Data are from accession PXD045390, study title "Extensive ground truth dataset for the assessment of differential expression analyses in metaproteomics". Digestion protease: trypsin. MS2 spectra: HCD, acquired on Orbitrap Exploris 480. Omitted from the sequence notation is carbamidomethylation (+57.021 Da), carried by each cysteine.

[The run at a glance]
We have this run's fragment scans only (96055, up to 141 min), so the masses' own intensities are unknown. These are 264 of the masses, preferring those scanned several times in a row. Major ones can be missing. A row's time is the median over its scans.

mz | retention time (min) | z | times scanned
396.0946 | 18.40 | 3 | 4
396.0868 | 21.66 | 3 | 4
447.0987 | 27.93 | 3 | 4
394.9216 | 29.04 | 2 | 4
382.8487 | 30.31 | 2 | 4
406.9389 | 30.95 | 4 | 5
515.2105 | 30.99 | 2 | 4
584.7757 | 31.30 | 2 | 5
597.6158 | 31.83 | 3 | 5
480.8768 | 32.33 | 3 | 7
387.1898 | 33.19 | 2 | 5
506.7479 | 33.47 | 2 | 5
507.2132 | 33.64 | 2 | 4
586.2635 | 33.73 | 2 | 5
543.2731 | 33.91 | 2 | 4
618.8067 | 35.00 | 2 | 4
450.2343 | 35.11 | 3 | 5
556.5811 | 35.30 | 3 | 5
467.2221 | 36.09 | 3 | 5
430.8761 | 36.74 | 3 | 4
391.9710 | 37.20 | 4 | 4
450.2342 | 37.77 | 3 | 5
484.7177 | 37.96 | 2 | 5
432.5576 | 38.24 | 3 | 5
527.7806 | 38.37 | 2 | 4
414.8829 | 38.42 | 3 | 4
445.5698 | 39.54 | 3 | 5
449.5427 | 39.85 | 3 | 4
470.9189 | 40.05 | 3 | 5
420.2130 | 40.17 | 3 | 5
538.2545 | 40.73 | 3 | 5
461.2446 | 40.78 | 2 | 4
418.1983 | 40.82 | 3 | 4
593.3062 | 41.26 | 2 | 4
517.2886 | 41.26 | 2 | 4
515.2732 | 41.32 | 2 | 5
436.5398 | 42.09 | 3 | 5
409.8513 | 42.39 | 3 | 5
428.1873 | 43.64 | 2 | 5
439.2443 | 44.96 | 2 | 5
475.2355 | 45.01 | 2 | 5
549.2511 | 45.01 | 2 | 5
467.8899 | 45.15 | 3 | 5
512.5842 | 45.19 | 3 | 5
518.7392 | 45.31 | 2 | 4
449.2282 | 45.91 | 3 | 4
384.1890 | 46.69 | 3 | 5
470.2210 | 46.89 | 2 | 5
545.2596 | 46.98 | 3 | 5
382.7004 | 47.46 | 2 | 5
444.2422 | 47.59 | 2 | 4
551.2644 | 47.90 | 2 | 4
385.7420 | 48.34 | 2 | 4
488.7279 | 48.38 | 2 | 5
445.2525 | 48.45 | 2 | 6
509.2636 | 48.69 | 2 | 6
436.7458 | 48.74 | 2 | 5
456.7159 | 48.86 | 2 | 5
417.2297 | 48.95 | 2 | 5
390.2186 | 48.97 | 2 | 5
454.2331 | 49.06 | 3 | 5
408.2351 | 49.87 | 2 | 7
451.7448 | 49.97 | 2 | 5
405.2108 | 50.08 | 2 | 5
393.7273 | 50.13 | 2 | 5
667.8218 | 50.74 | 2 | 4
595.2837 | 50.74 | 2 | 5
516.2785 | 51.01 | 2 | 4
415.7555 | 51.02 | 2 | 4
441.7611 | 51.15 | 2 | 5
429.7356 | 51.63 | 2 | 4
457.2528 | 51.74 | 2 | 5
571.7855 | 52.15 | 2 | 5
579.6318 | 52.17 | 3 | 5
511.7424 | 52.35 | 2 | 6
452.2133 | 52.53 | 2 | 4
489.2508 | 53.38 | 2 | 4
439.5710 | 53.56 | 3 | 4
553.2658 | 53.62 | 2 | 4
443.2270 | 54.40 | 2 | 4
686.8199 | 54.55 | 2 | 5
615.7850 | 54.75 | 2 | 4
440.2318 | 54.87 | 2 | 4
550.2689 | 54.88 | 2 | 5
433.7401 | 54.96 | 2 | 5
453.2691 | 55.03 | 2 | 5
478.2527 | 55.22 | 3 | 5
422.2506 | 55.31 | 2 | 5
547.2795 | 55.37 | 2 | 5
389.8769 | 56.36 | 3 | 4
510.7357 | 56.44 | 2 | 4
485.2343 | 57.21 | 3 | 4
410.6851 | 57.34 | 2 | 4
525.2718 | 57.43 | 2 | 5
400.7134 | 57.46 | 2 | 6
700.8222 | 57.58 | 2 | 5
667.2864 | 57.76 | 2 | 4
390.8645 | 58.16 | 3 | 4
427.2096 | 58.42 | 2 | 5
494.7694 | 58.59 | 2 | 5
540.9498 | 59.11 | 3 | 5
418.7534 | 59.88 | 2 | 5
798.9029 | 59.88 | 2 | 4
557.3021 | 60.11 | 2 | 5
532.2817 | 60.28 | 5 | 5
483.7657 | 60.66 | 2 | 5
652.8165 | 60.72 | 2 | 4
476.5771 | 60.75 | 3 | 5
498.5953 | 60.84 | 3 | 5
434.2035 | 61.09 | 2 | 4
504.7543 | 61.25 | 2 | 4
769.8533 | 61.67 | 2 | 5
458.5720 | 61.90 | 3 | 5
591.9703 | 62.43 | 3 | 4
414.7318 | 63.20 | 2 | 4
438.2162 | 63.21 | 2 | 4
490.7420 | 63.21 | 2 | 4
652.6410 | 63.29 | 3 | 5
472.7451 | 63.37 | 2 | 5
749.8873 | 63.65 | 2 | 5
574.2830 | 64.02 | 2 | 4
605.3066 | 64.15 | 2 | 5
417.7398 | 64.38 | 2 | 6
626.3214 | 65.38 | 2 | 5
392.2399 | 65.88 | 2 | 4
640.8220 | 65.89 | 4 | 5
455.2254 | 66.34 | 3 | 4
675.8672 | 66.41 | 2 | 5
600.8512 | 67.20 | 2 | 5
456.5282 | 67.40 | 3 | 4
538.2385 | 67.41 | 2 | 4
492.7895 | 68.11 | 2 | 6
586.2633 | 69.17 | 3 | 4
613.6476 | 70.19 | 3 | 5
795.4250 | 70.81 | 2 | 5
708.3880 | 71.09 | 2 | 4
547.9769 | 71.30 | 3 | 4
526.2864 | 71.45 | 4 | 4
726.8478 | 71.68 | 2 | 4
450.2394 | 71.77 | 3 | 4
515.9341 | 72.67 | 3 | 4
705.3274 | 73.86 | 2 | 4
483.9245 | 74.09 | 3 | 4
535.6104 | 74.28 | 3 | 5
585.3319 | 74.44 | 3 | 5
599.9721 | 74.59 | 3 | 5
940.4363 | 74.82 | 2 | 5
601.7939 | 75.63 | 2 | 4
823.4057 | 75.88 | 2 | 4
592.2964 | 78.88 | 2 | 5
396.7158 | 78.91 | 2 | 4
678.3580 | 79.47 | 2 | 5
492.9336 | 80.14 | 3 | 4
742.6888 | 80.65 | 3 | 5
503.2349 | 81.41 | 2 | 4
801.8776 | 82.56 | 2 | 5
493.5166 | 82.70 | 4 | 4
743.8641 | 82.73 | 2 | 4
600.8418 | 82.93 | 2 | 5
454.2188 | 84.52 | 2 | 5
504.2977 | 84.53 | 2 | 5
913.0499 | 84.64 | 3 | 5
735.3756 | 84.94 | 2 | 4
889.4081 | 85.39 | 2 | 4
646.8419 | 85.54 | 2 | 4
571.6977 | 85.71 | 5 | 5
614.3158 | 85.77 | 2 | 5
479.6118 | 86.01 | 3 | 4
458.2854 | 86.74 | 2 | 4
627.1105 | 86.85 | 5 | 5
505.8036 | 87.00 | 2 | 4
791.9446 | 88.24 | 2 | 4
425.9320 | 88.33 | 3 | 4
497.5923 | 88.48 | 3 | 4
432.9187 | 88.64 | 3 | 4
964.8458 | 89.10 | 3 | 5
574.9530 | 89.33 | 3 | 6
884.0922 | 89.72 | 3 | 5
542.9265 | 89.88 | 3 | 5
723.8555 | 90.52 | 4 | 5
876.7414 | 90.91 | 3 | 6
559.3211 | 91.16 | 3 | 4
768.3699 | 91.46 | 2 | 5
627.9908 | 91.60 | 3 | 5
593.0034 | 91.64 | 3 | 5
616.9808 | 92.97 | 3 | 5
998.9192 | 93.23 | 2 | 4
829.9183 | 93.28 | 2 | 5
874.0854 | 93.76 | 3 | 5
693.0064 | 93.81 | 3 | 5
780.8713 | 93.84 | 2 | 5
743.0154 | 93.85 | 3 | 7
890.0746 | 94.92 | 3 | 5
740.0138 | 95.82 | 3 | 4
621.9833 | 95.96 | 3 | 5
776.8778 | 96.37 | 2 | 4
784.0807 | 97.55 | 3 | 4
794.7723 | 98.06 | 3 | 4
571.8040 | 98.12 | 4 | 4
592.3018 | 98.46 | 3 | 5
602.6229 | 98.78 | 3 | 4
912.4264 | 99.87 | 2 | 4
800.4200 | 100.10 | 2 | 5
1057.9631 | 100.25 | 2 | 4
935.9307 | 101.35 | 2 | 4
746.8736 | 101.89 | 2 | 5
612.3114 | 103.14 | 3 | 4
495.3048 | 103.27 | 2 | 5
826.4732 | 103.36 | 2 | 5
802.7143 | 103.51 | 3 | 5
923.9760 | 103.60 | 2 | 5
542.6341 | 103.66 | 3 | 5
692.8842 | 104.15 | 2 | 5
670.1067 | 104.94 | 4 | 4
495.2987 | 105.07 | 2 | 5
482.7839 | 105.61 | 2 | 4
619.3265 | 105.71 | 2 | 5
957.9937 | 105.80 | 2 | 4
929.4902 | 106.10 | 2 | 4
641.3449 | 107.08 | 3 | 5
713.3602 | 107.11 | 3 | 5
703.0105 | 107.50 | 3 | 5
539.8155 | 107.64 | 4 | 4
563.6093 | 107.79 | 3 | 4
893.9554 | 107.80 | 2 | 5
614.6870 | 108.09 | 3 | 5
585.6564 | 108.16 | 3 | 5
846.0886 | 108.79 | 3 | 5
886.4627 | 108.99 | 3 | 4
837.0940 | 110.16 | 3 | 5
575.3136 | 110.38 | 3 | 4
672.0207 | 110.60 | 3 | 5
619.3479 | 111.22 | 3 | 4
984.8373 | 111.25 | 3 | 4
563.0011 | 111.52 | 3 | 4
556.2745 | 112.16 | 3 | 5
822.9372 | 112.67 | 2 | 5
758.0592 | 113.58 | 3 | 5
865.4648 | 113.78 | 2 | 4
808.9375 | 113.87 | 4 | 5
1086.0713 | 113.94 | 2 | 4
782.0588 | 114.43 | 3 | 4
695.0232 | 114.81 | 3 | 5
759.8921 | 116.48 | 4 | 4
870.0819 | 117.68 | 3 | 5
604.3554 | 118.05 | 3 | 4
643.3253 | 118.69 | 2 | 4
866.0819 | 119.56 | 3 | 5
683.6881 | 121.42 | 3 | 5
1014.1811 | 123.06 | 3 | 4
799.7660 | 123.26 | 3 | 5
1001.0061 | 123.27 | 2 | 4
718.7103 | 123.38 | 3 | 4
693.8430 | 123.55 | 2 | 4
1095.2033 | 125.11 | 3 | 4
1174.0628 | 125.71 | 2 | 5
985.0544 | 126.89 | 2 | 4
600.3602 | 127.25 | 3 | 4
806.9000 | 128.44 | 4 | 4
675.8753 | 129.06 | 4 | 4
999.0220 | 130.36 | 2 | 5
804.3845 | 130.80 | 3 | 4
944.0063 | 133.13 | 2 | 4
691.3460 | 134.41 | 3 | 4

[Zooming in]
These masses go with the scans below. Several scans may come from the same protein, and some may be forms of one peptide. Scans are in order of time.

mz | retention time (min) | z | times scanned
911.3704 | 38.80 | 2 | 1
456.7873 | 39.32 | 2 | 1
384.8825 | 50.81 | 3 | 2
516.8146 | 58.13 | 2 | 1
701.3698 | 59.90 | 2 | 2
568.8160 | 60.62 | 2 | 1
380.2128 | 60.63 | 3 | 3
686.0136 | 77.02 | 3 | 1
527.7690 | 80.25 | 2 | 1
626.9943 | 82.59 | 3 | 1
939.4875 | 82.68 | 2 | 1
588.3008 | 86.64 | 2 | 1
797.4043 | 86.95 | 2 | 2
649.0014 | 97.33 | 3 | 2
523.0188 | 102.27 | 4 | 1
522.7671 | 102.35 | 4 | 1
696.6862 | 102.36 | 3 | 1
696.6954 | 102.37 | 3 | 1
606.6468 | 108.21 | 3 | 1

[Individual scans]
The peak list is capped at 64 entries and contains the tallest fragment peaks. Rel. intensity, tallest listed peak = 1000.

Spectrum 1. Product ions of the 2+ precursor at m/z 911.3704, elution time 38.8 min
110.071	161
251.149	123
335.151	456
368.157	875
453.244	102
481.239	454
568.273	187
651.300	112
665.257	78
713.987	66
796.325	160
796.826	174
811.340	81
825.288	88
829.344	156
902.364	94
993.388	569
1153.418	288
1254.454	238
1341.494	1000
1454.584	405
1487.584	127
Hits:
#1 TEHISTCPACGSADCR 99%
From: Class I SAM-dependent methyltransferase (RL0803, Q1ML57, Rhizobium johnstonii)
Fragment matches: immonium H 110.071, int(HI) 251.149, y2 335.151, b3 368.157, a4 453.244, b4 481.239, b5 568.273, b6-H2O 651.300, y6 665.257, y14++ 796.325, y14++ isotope 796.826, b7-H2O 811.340, y7 825.288, b7 829.344, parent-H2O++ 902.364, y9 993.388, y10 1153.418, y11 1254.454, y12 1341.494, y13 1454.584, b14 1487.584

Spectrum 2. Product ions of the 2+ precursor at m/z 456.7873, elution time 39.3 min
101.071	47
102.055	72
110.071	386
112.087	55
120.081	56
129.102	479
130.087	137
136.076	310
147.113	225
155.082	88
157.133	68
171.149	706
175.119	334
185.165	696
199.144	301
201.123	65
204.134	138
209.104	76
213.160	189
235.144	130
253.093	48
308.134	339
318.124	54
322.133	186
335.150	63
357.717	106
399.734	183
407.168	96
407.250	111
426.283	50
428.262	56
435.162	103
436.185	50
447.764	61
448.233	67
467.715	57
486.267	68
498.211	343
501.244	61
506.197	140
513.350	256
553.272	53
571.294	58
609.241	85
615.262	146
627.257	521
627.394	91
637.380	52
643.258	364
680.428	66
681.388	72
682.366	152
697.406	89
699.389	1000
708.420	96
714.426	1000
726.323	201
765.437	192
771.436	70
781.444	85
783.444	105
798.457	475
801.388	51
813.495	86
Hits:
#1 VVSNPLKR 99%
From: Class I SAM-dependent methyltransferase (RL0803, Q1ML57, Rhizobium johnstonii)
Fragment matches: immonium R-NH3 112.087, a2 171.149, y1 175.119, b2 199.144, y6++ 357.717, y7++ 407.250, y4 513.350, y5 627.394, y6-NH3 697.406, y6 714.426, y7 813.495

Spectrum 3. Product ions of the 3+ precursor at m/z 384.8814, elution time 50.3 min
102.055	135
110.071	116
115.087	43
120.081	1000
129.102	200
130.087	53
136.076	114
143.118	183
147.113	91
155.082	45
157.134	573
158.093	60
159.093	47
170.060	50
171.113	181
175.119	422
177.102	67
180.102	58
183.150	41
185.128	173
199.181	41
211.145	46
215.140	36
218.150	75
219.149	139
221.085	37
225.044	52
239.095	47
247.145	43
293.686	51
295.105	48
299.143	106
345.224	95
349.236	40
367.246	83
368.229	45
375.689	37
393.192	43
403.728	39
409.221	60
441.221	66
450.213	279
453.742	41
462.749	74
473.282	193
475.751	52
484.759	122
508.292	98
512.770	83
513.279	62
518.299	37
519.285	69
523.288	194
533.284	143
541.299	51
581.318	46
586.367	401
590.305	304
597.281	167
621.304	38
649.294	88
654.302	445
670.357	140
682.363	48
Hits:
#1 M[Oxidation]PLIAAVHER 35%
#2 ALERANAHAAK via the M+1 peak 30%
From: Class I SAM-dependent methyltransferase (RL0803, Q1ML57, Rhizobium johnstonii), if the peptide is right
Fragment matches, assuming the first: immonium E 102.055, immonium H 110.071, y1-NH3 158.093, y1 175.119, y3 441.221, y6 682.363
Likely co-fragmented peptide: LGFGAM[Oxidation]R (2+), giving b2 171.113, y3 393.192, y4 450.213, y5 597.281, y6 654.302

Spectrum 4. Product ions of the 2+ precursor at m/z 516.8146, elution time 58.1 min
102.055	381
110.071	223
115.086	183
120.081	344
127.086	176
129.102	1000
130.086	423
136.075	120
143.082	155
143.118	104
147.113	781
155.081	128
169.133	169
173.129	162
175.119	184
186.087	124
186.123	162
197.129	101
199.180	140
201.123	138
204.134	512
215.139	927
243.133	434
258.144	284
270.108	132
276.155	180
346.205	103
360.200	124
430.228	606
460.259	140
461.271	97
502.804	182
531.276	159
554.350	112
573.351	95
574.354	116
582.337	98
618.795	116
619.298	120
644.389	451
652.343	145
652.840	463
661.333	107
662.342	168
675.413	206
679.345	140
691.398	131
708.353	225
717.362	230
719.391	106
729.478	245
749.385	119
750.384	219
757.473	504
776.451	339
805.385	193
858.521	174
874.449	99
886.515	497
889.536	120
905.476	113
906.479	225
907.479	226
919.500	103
Hits: unidentified

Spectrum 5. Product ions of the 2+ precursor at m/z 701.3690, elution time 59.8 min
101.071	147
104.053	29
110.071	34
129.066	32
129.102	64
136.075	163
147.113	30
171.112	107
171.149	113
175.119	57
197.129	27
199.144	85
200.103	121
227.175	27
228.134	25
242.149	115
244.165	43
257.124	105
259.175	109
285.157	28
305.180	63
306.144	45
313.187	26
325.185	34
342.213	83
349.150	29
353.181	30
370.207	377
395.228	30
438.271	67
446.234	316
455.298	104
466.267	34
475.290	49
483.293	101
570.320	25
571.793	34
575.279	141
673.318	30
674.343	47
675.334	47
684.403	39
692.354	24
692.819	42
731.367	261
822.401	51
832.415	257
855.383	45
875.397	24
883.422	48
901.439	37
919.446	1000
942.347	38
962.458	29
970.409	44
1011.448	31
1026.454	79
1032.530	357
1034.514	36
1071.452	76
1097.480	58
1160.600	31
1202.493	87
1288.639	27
Hits:
#1 LGAQISTGVEPSSR 99%
From: Class I SAM-dependent methyltransferase (RL0803, Q1ML57, Rhizobium johnstonii)
Fragment matches: immonium Q 101.071, int(GA) 129.066, b2 171.112, y1 175.119, int(AQ) 200.103, b3 242.149, int(GAQ) 257.124, int(AQI) 313.187, a4 342.213, b4-NH3 353.181, b4 370.207, y4 446.234, a5 455.298, b5-NH3 466.267, b5 483.293, b6 570.320, y11-H2O++ 571.793, y5 575.279, y6 674.343, y7 731.367, y8 832.415, y9-H2O 901.439, y9 919.446, y10 1032.530, y13 1288.639

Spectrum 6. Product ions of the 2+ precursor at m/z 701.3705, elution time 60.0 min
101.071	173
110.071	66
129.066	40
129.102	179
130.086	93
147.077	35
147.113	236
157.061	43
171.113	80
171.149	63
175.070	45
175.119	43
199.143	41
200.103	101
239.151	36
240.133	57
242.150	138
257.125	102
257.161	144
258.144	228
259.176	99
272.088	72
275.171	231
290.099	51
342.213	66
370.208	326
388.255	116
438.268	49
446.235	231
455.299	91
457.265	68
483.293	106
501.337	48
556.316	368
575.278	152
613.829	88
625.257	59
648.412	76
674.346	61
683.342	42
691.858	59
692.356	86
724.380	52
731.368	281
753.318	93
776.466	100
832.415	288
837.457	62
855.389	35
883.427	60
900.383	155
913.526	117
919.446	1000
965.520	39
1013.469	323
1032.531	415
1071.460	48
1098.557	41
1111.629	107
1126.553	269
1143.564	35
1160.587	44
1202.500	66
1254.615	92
The same precursor as scan 5 and at about the same time. The peaks in common include that scan's y1, y4, y5, y6, y7, y8, y9 and y10.
Hits:
#1 LGAQISTGVEPSSR 99%
From: Class I SAM-dependent methyltransferase (RL0803, Q1ML57, Rhizobium johnstonii)
Fragment matches: immonium Q 101.071, int(GA) 129.066, b2 171.113, y1 175.119, int(AQ) 200.103, int(TGV-H2O) 240.133, b3 242.150, int(GAQ) 257.125, int(TGV) 258.144, a4 342.213, b4 370.208, y4 446.235, a5 455.299, b5 483.293, y5 575.278, y6 674.346, y7 731.368, y8 832.415, y9 919.446, y10 1032.531, y11-NH3 1143.564, y11 1160.587
Likely co-fragmented peptide: SSDPTHQFLIQK (2+), giving y1 147.113, b2 175.070, y2 275.171, b3 290.099, y3 388.255, y4 501.337, b6 625.257, b7 753.318, y6 776.466, b8 900.383, y7 913.526, b9 1013.469, y9 1111.629, b10 1126.553, b11 1254.615

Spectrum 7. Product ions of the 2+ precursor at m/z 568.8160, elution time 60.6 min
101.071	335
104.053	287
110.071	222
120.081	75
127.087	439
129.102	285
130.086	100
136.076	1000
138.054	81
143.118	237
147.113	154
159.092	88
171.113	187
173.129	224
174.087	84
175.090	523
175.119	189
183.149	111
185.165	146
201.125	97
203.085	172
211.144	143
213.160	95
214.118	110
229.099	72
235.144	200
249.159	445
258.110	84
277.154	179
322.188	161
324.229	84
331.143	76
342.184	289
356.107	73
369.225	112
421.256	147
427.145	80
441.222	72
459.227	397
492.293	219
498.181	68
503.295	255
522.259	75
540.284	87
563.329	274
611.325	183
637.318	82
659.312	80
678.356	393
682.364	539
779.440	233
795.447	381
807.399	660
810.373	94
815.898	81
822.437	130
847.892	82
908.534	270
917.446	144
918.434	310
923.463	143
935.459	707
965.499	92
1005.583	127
Hits:
#1 MPLIAAVHER 99%
From: Class I SAM-dependent methyltransferase (RL0803, Q1ML57, Rhizobium johnstonii)
Fragment matches: immonium M 104.053, immonium H 110.071, y1 175.119, b2 229.099, int(PLI) 324.229, b3 342.184, y3 441.222, y9++ 503.295, y4 540.284, y5 611.325, y6 682.364, y7 795.447, y8 908.534, y9 1005.583
Likely co-fragmented peptide: AMQEDAAVFR (2+), giving b2 203.085, y2 322.188, b3 331.143, y3 421.256, y4 492.293, y5 563.329, y6 678.356, y7 807.399, y8 935.459

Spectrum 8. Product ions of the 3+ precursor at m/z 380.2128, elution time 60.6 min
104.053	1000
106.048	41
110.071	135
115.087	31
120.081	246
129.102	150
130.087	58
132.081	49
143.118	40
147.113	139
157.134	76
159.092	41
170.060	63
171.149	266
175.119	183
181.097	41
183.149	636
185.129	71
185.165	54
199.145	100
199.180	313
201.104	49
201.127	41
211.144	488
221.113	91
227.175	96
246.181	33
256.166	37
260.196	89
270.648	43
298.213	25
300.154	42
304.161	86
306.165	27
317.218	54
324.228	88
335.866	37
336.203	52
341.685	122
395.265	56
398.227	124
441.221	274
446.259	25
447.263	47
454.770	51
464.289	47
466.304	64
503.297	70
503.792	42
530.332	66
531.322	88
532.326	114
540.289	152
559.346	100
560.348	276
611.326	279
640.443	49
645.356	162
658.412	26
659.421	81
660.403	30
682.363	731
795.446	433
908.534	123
Hits:
#1 MPLIAAVHER via the M+2 peak 99%
From: Class I SAM-dependent methyltransferase (RL0803, Q1ML57, Rhizobium johnstonii)
Fragment matches: immonium M 104.053, immonium H 110.071, int(IA-CO) 157.134, y1 175.119, int(PL-CO) 183.149, int(IA) 185.129, int(LI-CO) 199.180, a2 201.104, int(PL) 211.144, y3++ 221.113, int(LI) 227.175, int(IAA) 256.166, y4++ 270.648, int(LIA) 298.213, y2 304.161, y5++ 306.165, int(PLI) 324.228, y9+++ 335.866, y9+++ isotope 336.203, y6++ 341.685, int(PLIA) 395.265, y7++ 398.227, y3 441.221, y8-NH3++ 446.259, y8++ 454.770, int(PLIAA) 466.304, y9++ 503.297, y4 540.289, y5 611.326, y6 682.363, y7 795.446, y8 908.534

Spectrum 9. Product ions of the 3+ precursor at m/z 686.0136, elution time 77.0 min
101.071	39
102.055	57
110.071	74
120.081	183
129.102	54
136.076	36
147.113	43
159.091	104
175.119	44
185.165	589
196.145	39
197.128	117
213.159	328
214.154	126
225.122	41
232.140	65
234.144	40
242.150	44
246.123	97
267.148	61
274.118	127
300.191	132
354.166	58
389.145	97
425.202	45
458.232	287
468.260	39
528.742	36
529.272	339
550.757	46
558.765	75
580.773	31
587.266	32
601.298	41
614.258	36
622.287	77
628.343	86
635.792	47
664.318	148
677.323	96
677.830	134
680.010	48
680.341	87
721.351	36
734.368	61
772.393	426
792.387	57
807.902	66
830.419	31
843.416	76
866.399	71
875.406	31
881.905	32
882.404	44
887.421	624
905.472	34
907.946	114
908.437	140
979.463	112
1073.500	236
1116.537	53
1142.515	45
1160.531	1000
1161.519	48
Hits:
#1 QIEAFLTHHLGNEANFSK 99%
From: Class I SAM-dependent methyltransferase (RL0803, Q1ML57, Rhizobium johnstonii)
Fragment matches: a1 101.071, immonium E 102.055, immonium H 110.071, immonium F 120.081, y1-H2O 129.102, y1 147.113, a2 214.154, b2-NH3 225.122, y2 234.144, b2 242.150, b3-NH3 354.166, b4-NH3 425.202, y6-H2O 677.323, y12++ 677.830, parent-H2O+++ 680.010, parent-NH3+++ 680.341, y13++ 734.368, b14-H2O++ 772.393, y14++ 807.902, y15++ 843.416, y8 866.399, y16++ 907.946, y10 1116.537
Likely co-fragmented peptide: VISWDSGVAPEGR (2+), giving y1 175.119, b2 213.159, y2 232.140, b3 300.191, y4 458.232, y5 529.272, b5 601.298, y6 628.343, y9 887.421, y10 1073.500, y11 1160.531

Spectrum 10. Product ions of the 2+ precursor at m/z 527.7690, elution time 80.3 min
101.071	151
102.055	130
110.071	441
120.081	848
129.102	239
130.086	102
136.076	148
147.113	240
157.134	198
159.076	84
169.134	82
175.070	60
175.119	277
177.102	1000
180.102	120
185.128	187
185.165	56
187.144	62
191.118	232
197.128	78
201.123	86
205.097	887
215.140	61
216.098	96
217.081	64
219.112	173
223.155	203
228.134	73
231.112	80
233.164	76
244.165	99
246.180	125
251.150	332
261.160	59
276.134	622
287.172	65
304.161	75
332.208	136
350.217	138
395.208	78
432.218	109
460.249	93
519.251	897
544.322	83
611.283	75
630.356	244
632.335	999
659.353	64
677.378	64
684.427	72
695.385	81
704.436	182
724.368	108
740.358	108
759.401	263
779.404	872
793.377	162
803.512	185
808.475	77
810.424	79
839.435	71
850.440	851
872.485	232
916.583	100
Hits:
#1 GFAFLSQER 99%
From: Class I SAM-dependent methyltransferase (RL0803, Q1ML57, Rhizobium johnstonii)
Fragment matches: immonium Q 101.071, immonium E 102.055, immonium F 120.081, y1 175.119, a2 177.102, int(FA-CO) 191.118, int(LS) 201.123, b2 205.097, int(SQ) 216.098, int(FA) 219.112, int(FL-CO) 233.164, int(FL) 261.160, b3 276.134, y2 304.161, y3 432.218, y4 519.251, y5 632.335, y6 779.404, y7 850.440
Likely co-fragmented peptide: HLVPFTIVK (2+), giving y1 147.113, y2 246.180, b2 251.150, b3 350.217, b6 695.385, y6 704.436, b7 808.475, y8 916.583

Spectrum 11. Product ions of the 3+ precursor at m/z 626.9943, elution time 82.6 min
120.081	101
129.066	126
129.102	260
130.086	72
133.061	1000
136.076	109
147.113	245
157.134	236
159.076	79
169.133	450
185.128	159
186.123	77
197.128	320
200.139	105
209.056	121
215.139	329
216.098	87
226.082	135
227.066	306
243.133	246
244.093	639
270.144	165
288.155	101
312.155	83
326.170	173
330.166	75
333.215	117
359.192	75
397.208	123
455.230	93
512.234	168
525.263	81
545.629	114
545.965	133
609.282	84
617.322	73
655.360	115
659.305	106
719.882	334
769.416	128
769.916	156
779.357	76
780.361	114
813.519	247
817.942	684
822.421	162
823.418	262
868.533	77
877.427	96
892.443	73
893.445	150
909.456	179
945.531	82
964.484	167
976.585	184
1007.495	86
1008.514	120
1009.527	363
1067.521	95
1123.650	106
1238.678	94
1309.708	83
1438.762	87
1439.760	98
Hits:
#1 DQPVEADFYGKPVVSVK via the M+1 peak 99%
From: Class I SAM-dependent methyltransferase (RL0803, Q1ML57, Rhizobium johnstonii)
Fragment matches: immonium F 120.081, y1-H2O 129.102, y1-NH3 130.086, immonium Y 136.076, y1 147.113, a2 216.098, b2-H2O 226.082, b2-NH3 227.066, b2 244.093, int(PVE) 326.170, y3 333.215, int(PVEA) 397.208, int(PVEAD) 512.234, y15+++ 545.629, y15+++ isotope 545.965, y12++ 655.360, int(PVEADF) 659.305, y13++ 719.882, y14++ 769.416, y14++ isotope 769.916, y8 813.519, y15++ 817.942, y9 976.585, y10 1123.650, y11 1238.678, y12 1309.708, y13 1438.762, y13 isotope 1439.760

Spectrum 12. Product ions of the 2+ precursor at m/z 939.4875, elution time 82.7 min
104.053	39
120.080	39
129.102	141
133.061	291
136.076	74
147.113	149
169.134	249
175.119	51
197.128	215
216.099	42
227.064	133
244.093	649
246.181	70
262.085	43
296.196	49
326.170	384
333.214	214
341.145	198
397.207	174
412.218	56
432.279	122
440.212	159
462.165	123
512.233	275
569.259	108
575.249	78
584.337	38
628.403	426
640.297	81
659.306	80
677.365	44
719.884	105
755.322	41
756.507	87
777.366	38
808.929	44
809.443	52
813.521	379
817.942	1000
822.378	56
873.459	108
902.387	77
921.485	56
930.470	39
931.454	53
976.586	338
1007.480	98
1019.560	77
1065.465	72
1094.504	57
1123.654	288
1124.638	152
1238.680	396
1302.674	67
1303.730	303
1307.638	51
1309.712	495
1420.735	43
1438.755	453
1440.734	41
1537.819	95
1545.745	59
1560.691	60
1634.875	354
Hits:
#1 DQPVEADFYGKPVVSVK 99%
From: Class I SAM-dependent methyltransferase (RL0803, Q1ML57, Rhizobium johnstonii)
Fragment matches: immonium F 120.080, y1-H2O 129.102, immonium Y 136.076, y1 147.113, int(PV-CO) 169.134, int(PV) 197.128, a2 216.099, b2-NH3 227.064, b2 244.093, y2 246.181, int(PVV) 296.196, int(PVE) 326.170, y3 333.214, b3 341.145, int(PVEA) 397.207, a4 412.218, y4 432.279, b4 440.212, int(PVEAD) 512.233, b5 569.259, y6 628.403, b6 640.297, int(PVEADF) 659.306, y13++ 719.884, b7 755.322, y7 756.507, y15-H2O++ 808.929, y15-NH3++ 809.443, y8 813.521, y15++ 817.942, y16-NH3++ 873.459, b8 902.387, parent-H2O++ 930.470, y9 976.586, b9 1065.465, y10 1123.654, y11 1238.680, y12 1309.712, y13-H2O 1420.735, y13 1438.755, y14 1537.819, b14 1545.745, y15 1634.875

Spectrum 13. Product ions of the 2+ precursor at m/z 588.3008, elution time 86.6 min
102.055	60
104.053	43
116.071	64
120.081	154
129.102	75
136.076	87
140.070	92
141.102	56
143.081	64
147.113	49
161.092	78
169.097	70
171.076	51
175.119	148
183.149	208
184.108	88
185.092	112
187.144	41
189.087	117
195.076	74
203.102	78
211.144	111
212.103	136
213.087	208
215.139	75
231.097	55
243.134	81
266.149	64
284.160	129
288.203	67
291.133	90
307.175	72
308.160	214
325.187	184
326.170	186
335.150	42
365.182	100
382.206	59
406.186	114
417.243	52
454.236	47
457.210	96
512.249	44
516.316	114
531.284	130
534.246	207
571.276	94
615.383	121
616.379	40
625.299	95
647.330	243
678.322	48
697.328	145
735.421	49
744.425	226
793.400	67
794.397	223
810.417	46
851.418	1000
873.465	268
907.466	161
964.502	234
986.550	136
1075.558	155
Hits:
#1 NPLGFLQACR 99%
From: Class I SAM-dependent methyltransferase (RL0803, Q1ML57, Rhizobium johnstonii)
Fragment matches: immonium F 120.081, y1 175.119, int(PL-CO) 183.149, a2 184.108, b2-NH3 195.076, int(PL) 211.144, b2 212.103, b3-H2O 307.175, b3-NH3 308.160, b3 325.187, y2 335.150, b4-NH3 365.182, b4 382.206, y3 406.186, b5-NH3 512.249, y9++ 531.284, y4 534.246, y5 647.330, y6 794.397, y7 851.418, y8 964.502
Likely co-fragmented peptide: STLEEVVELR (2+), giving b2 189.087, y2 288.203, y3 417.243, y4 516.316, y5 615.383, y6 744.425, y7 873.465, y8 986.550

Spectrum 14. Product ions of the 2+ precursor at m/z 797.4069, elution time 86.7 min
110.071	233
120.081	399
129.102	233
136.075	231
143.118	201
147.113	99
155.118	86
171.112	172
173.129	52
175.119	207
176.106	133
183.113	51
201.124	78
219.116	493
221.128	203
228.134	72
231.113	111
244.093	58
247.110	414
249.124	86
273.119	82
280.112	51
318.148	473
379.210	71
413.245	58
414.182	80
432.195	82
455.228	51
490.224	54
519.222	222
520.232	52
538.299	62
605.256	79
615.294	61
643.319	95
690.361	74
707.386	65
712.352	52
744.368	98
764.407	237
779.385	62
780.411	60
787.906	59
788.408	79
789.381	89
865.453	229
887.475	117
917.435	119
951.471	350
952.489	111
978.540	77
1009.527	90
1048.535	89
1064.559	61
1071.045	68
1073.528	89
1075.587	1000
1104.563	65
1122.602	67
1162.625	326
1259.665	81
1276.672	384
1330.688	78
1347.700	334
Hits:
#1 M[Oxidation]VANSPLTGSLQGFR 99%
From: Class I SAM-dependent methyltransferase (RL0803, Q1ML57, Rhizobium johnstonii)
Fragment matches: immonium F 120.081, int(VA-CO) 143.118, int(VA) 171.112, int(SL-CO) 173.129, y1 175.119, b2-CH4SO 183.113, int(SL) 201.124, a2 219.116, b2 247.110, int(ANS) 273.119, b3 318.148, y3 379.210, b4-H2O 414.182, b4 432.195, b5-CH4SO 455.228, b5 519.222, y10++ 538.299, y6-NH3 690.361, y6 707.386, y7 764.407, parent-H2O++ 788.408, y8 865.453, y9 978.540, y10 1075.587, y11 1162.625, y12 1276.672, y13-NH3 1330.688, y13 1347.700

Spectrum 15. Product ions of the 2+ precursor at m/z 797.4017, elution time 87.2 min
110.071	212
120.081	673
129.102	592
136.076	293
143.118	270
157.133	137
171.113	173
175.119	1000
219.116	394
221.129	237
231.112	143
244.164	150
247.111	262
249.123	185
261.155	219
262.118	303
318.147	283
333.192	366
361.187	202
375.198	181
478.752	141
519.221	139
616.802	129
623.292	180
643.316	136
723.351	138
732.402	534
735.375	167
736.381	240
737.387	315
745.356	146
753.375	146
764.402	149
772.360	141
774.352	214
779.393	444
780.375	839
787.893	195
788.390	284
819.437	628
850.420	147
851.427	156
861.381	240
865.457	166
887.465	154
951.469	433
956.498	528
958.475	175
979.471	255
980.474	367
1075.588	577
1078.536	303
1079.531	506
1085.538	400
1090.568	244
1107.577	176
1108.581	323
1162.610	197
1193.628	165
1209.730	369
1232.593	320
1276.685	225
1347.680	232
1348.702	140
Hits:
#1 FGGVFEHSPFIAER via the M+1 peak 90%
From: 2-oxo-4-hydroxy-4-carboxy-5-ureidoimidazoline decarboxylase (RL3586, Q1MDA2, Rhizobium johnstonii)
Fragment matches: immonium H 110.071, immonium F 120.081, y1 175.119, b3 262.118, a4 333.192, b4 361.187, y3 375.198, y8++ 478.752, y10++ 616.802, y13++ 723.351, y6 732.402, b7 774.352, parent-H2O++ 787.893, parent-NH3++ 788.390, y7 819.437, b8 861.381, y8 956.498, y9 1085.538, y10 1232.593
Likely co-fragmented peptide: M[Oxidation]VANSPLTGSLQGFR (2+), giving b2 247.111, b3 318.147, b5 519.221, y7 764.402, y8 865.457, y10 1075.588

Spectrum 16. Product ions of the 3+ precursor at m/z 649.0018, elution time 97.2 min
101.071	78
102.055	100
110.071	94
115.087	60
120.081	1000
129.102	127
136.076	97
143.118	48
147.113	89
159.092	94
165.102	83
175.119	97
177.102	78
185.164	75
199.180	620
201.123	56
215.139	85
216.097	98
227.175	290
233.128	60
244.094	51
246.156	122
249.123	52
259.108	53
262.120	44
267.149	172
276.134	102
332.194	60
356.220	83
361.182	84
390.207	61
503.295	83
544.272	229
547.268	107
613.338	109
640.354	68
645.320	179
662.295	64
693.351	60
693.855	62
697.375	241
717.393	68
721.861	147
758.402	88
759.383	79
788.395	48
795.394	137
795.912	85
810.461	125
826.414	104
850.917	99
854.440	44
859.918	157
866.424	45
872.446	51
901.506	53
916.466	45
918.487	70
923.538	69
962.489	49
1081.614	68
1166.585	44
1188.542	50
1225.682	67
Hits:
#1 IIEFGCGSGTLLGHLTNR 99%
From: Class I SAM-dependent methyltransferase (RL0803, Q1ML57, Rhizobium johnstonii)
Fragment matches: immonium E 102.055, immonium H 110.071, immonium F 120.081, y1 175.119, a2 199.180, int(TL) 215.139, int(TN) 216.097, b2 227.175, b3 356.220, y3 390.207, b4 503.295, y12++ 613.338, y5 640.354, y13++ 693.351, y13++ isotope 693.855, y6 697.375, b14++ 721.861, y15++ 795.394, y7 810.461, y16-H2O++ 850.917, y16++ 859.918, y17++ 916.466, y8 923.538, y10 1081.614, y12 1225.682
Likely co-fragmented peptide: FFNQDKGFGFITPDGGAK (3+), giving y1 147.113, y4 332.194, y6 544.272, y7 645.320, y8 758.402, y12 1166.585, b10 1188.542

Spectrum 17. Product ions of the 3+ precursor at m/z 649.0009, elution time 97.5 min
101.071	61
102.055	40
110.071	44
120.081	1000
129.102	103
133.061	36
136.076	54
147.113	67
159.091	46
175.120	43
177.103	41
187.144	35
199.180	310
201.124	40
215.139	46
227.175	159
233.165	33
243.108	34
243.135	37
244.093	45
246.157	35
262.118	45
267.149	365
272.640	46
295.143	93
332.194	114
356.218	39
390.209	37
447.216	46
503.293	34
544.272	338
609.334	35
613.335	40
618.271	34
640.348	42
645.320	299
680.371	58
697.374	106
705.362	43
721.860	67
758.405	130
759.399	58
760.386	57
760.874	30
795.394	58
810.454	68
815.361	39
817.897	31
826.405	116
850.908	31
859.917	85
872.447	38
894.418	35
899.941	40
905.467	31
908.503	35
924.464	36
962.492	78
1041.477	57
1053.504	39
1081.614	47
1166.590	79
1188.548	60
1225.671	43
Same precursor as scan 16 and at about the same time. Shared peaks include that scan's y5, y6, y7, y10, y12, y12++, y15++ and y16++.
Hits:
#1 IIEFGCGSGTLLGHLTNR 99%
From: Class I SAM-dependent methyltransferase (RL0803, Q1ML57, Rhizobium johnstonii)
Fragment matches: immonium E 102.055, immonium H 110.071, immonium F 120.081, y1 175.120, int(TL-CO) 187.144, a2 199.180, int(TL) 215.139, b2 227.175, int(IE) 243.135, b3 356.218, y3 390.209, b4 503.293, y12++ 613.335, y5 640.348, y6 697.374, b14++ 721.860, y15++ 795.394, y7 810.454, y16-H2O++ 850.908, y16++ 859.917, y10 1081.614, y12 1225.671
Likely co-fragmented peptide: FFNQDKGFGFITPDGGAK (3+), giving y1 147.113, b2 295.143, y4 332.194, y5 447.216, y6 544.272, y7 645.320, y8 758.405, y9 905.467, y10 962.492, b9 1041.477, y12 1166.590, b10 1188.548

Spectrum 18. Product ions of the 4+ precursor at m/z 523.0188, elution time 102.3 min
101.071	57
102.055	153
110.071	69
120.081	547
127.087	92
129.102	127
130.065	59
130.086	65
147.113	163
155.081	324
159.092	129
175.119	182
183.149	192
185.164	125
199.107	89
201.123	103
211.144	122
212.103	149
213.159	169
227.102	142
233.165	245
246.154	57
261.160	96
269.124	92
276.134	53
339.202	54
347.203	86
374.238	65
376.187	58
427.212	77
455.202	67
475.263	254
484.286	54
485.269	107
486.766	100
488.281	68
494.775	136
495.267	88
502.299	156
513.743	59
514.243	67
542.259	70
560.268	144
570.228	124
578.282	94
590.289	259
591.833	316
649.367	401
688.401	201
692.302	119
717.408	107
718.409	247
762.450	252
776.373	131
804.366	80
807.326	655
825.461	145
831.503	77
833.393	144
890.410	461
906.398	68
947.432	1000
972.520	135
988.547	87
Hits:
#1 DRFGSEDVPIFHSLEIAR via the M+1 peak 99%
From: Class I SAM-dependent methyltransferase (RL0803, Q1ML57, Rhizobium johnstonii)
Fragment matches: immonium E 102.055, immonium H 110.071, immonium F 120.081, y1 175.119, y2 246.154, y8++ 486.766, y4 488.281, int(PIFH) 495.267, y10++ 591.833, y6 688.401, b6 692.302, b7 807.326, y7 825.461, b8 906.398, y8 972.520

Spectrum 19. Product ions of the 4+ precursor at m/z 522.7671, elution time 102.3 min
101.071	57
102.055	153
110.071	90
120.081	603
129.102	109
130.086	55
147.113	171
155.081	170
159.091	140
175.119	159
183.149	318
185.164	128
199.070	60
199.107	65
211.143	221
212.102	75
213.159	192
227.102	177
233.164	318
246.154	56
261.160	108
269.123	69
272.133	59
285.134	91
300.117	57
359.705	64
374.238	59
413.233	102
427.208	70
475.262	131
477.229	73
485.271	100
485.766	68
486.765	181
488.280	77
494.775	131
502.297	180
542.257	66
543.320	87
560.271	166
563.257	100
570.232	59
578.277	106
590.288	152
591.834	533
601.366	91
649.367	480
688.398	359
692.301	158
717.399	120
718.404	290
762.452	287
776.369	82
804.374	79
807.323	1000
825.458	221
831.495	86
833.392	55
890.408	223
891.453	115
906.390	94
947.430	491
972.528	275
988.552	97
Hits:
#1 DRFGSEDVPIFHSLEIAR 99%
From: Class I SAM-dependent methyltransferase (RL0803, Q1ML57, Rhizobium johnstonii)
Fragment matches: immonium E 102.055, immonium H 110.071, immonium F 120.081, y1 175.119, y2 246.154, b2 272.133, y7++ 413.233, y8++ 486.765, y4 488.280, b5 563.257, y10++ 591.834, y5 601.366, y6 688.398, b6 692.301, b7 807.323, y7 825.458, b8 906.390, y8 972.528
Likely co-fragmented peptide: FIDTTPELFQQVK (3+), giving y1 147.113, b2 261.160, y3 374.238, y4 502.297, b5 578.277, y5 649.367, y6 762.452, b7 804.374

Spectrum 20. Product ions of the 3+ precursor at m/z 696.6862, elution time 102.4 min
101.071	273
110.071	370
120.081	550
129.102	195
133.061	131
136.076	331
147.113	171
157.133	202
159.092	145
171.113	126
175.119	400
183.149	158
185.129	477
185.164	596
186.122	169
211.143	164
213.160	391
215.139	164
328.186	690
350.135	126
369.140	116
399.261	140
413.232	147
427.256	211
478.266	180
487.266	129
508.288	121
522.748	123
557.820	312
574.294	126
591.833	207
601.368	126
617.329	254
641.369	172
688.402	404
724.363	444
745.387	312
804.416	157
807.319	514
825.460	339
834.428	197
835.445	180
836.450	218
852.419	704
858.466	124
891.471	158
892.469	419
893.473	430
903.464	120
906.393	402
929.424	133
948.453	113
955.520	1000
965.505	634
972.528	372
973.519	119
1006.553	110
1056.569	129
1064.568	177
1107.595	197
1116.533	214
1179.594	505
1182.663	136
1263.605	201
Same neutral mass as scan 19, at another charge and at about the same time. Shared peaks include scan 19's b8, y1, y5, y6, y7, y7++, y8 and y10++.
Hits:
#1 DRFGSEDVPIFHSLEIAR 90%
From: Class I SAM-dependent methyltransferase (RL0803, Q1ML57, Rhizobium johnstonii)
Fragment matches: immonium H 110.071, immonium F 120.081, y1 175.119, y7++ 413.232, y10++ 591.833, y5 601.368, y11++ 641.369, y6 688.402, b7 807.319, y7 825.460, b8 906.393, y8 972.528, b10 1116.533, y10 1182.663, b11 1263.605
Likely co-fragmented peptide: VLDVLQSEGYIR (2+), giving b2 213.160, b3 328.186, b4 427.256, y4 508.288, y6 724.363, y7 852.419, y8 965.505, y9 1064.568, y10 1179.594

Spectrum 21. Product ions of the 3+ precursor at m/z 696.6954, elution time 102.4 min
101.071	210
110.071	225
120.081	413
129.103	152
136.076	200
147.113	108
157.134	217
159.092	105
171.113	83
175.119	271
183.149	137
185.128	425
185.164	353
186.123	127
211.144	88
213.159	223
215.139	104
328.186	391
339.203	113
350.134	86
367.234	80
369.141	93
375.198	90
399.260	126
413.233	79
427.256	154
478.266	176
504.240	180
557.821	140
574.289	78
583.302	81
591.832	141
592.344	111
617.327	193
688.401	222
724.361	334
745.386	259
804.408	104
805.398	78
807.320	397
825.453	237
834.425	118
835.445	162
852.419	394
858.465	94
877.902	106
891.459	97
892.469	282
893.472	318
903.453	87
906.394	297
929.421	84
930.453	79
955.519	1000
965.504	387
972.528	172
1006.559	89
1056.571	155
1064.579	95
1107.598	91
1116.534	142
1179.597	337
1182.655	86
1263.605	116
Same neutral mass as scan 19, at another charge and at about the same time. Shared peaks include that scan's b7, b8, y1, y6, y7, y7++, y8 and y10++.
Hits:
#1 DRFGSEDVPIFHSLEIAR 90%
From: Class I SAM-dependent methyltransferase (RL0803, Q1ML57, Rhizobium johnstonii)
Fragment matches: immonium H 110.071, immonium F 120.081, y1 175.119, y7++ 413.233, int(LEIA) 427.256, y10++ 591.832, y6 688.401, b7 807.320, y7 825.453, y15++ 835.445, b8 906.394, y8 972.528, b10 1116.534, y10 1182.655, b11 1263.605
Likely co-fragmented peptide: IAIGEGSFQQTPLQIEAER (3+), giving b2 185.128, y3 375.198, y4 504.240, y5 617.327, y6 745.386, y7 858.465, b9 903.453, y8 955.519, y9 1056.571

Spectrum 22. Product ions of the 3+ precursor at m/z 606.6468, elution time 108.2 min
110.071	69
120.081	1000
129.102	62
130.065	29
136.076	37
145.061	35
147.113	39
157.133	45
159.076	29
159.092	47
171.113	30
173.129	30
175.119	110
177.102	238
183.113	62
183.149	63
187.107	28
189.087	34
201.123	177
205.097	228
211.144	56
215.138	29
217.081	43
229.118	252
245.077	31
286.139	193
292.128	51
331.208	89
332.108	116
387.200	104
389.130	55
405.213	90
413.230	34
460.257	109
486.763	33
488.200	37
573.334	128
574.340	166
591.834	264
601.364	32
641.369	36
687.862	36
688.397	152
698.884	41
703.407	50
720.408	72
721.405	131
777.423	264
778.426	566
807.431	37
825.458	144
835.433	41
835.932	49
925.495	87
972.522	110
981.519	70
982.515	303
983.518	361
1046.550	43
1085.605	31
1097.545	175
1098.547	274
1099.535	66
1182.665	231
Hits:
#1 FGSEDVPIFHSLEIAR via the M+1 peak 99%
From: Class I SAM-dependent methyltransferase (RL0803, Q1ML57, Rhizobium johnstonii)
Fragment matches: immonium H 110.071, immonium F 120.081, y1 175.119, a2 177.102, b2 205.097, b3 292.128, int(SED) 332.108, int(GSED) 389.130, y7++ 413.230, y8++ 486.763, y10++ 591.834, y5 601.364, y11++ 641.369, y6 688.397, y12++ 698.884, y7 825.458, y15++ 835.433, y15++ isotope 835.932, y8 972.522, y9 1085.605, y10 1182.665

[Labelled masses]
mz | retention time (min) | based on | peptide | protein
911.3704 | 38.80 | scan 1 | TEHISTCPACGSADCR | Class I SAM-dependent methyltransferase (Q1ML57)
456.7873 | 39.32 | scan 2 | VVSNPLKR | Class I SAM-dependent methyltransferase (Q1ML57)
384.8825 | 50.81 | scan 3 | M[Oxidation]PLIAAVHER (only a guess) | Class I SAM-dependent methyltransferase (Q1ML57), if the peptide is right
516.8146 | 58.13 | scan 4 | not assigned | -
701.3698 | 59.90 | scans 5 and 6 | LGAQISTGVEPSSR | Class I SAM-dependent methyltransferase (Q1ML57)
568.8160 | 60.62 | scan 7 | MPLIAAVHER | Class I SAM-dependent methyltransferase (Q1ML57)
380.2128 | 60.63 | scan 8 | MPLIAAVHER via the M+2 peak | Class I SAM-dependent methyltransferase (Q1ML57)
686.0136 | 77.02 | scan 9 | QIEAFLTHHLGNEANFSK | Class I SAM-dependent methyltransferase (Q1ML57)
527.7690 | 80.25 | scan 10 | GFAFLSQER | Class I SAM-dependent methyltransferase (Q1ML57)
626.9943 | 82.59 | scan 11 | DQPVEADFYGKPVVSVK via the M+1 peak | Class I SAM-dependent methyltransferase (Q1ML57)
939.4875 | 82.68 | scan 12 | DQPVEADFYGKPVVSVK | Class I SAM-dependent methyltransferase (Q1ML57)
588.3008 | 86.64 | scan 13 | NPLGFLQACR | Class I SAM-dependent methyltransferase (Q1ML57)
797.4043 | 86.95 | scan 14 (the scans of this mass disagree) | M[Oxidation]VANSPLTGSLQGFR | Class I SAM-dependent methyltransferase (Q1ML57)
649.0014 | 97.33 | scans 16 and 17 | IIEFGCGSGTLLGHLTNR | Class I SAM-dependent methyltransferase (Q1ML57)
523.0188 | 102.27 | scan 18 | DRFGSEDVPIFHSLEIAR via the M+1 peak | Class I SAM-dependent methyltransferase (Q1ML57)
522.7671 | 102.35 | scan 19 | DRFGSEDVPIFHSLEIAR | Class I SAM-dependent methyltransferase (Q1ML57)
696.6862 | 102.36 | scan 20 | DRFGSEDVPIFHSLEIAR | Class I SAM-dependent methyltransferase (Q1ML57)
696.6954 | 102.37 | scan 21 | DRFGSEDVPIFHSLEIAR | Class I SAM-dependent methyltransferase (Q1ML57)
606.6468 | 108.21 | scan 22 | FGSEDVPIFHSLEIAR via the M+1 peak | Class I SAM-dependent methyltransferase (Q1ML57)

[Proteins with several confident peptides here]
- Scans 1, 2, 5, 6, 7, 8, 9, 10, 11, 12, 13, 14, 16, 17, 18, 19, 20, 21 and 22: 12 peptides of Class I SAM-dependent methyltransferase (RL0803, Q1ML57, Rhizobium johnstonii). These scans cover residues 61-76, 93-100, 148-197, 241-250, 298-312, 329-337, 389-405, 413-422 and 429-446 of its 451 residues. Scan 3 may belong here too.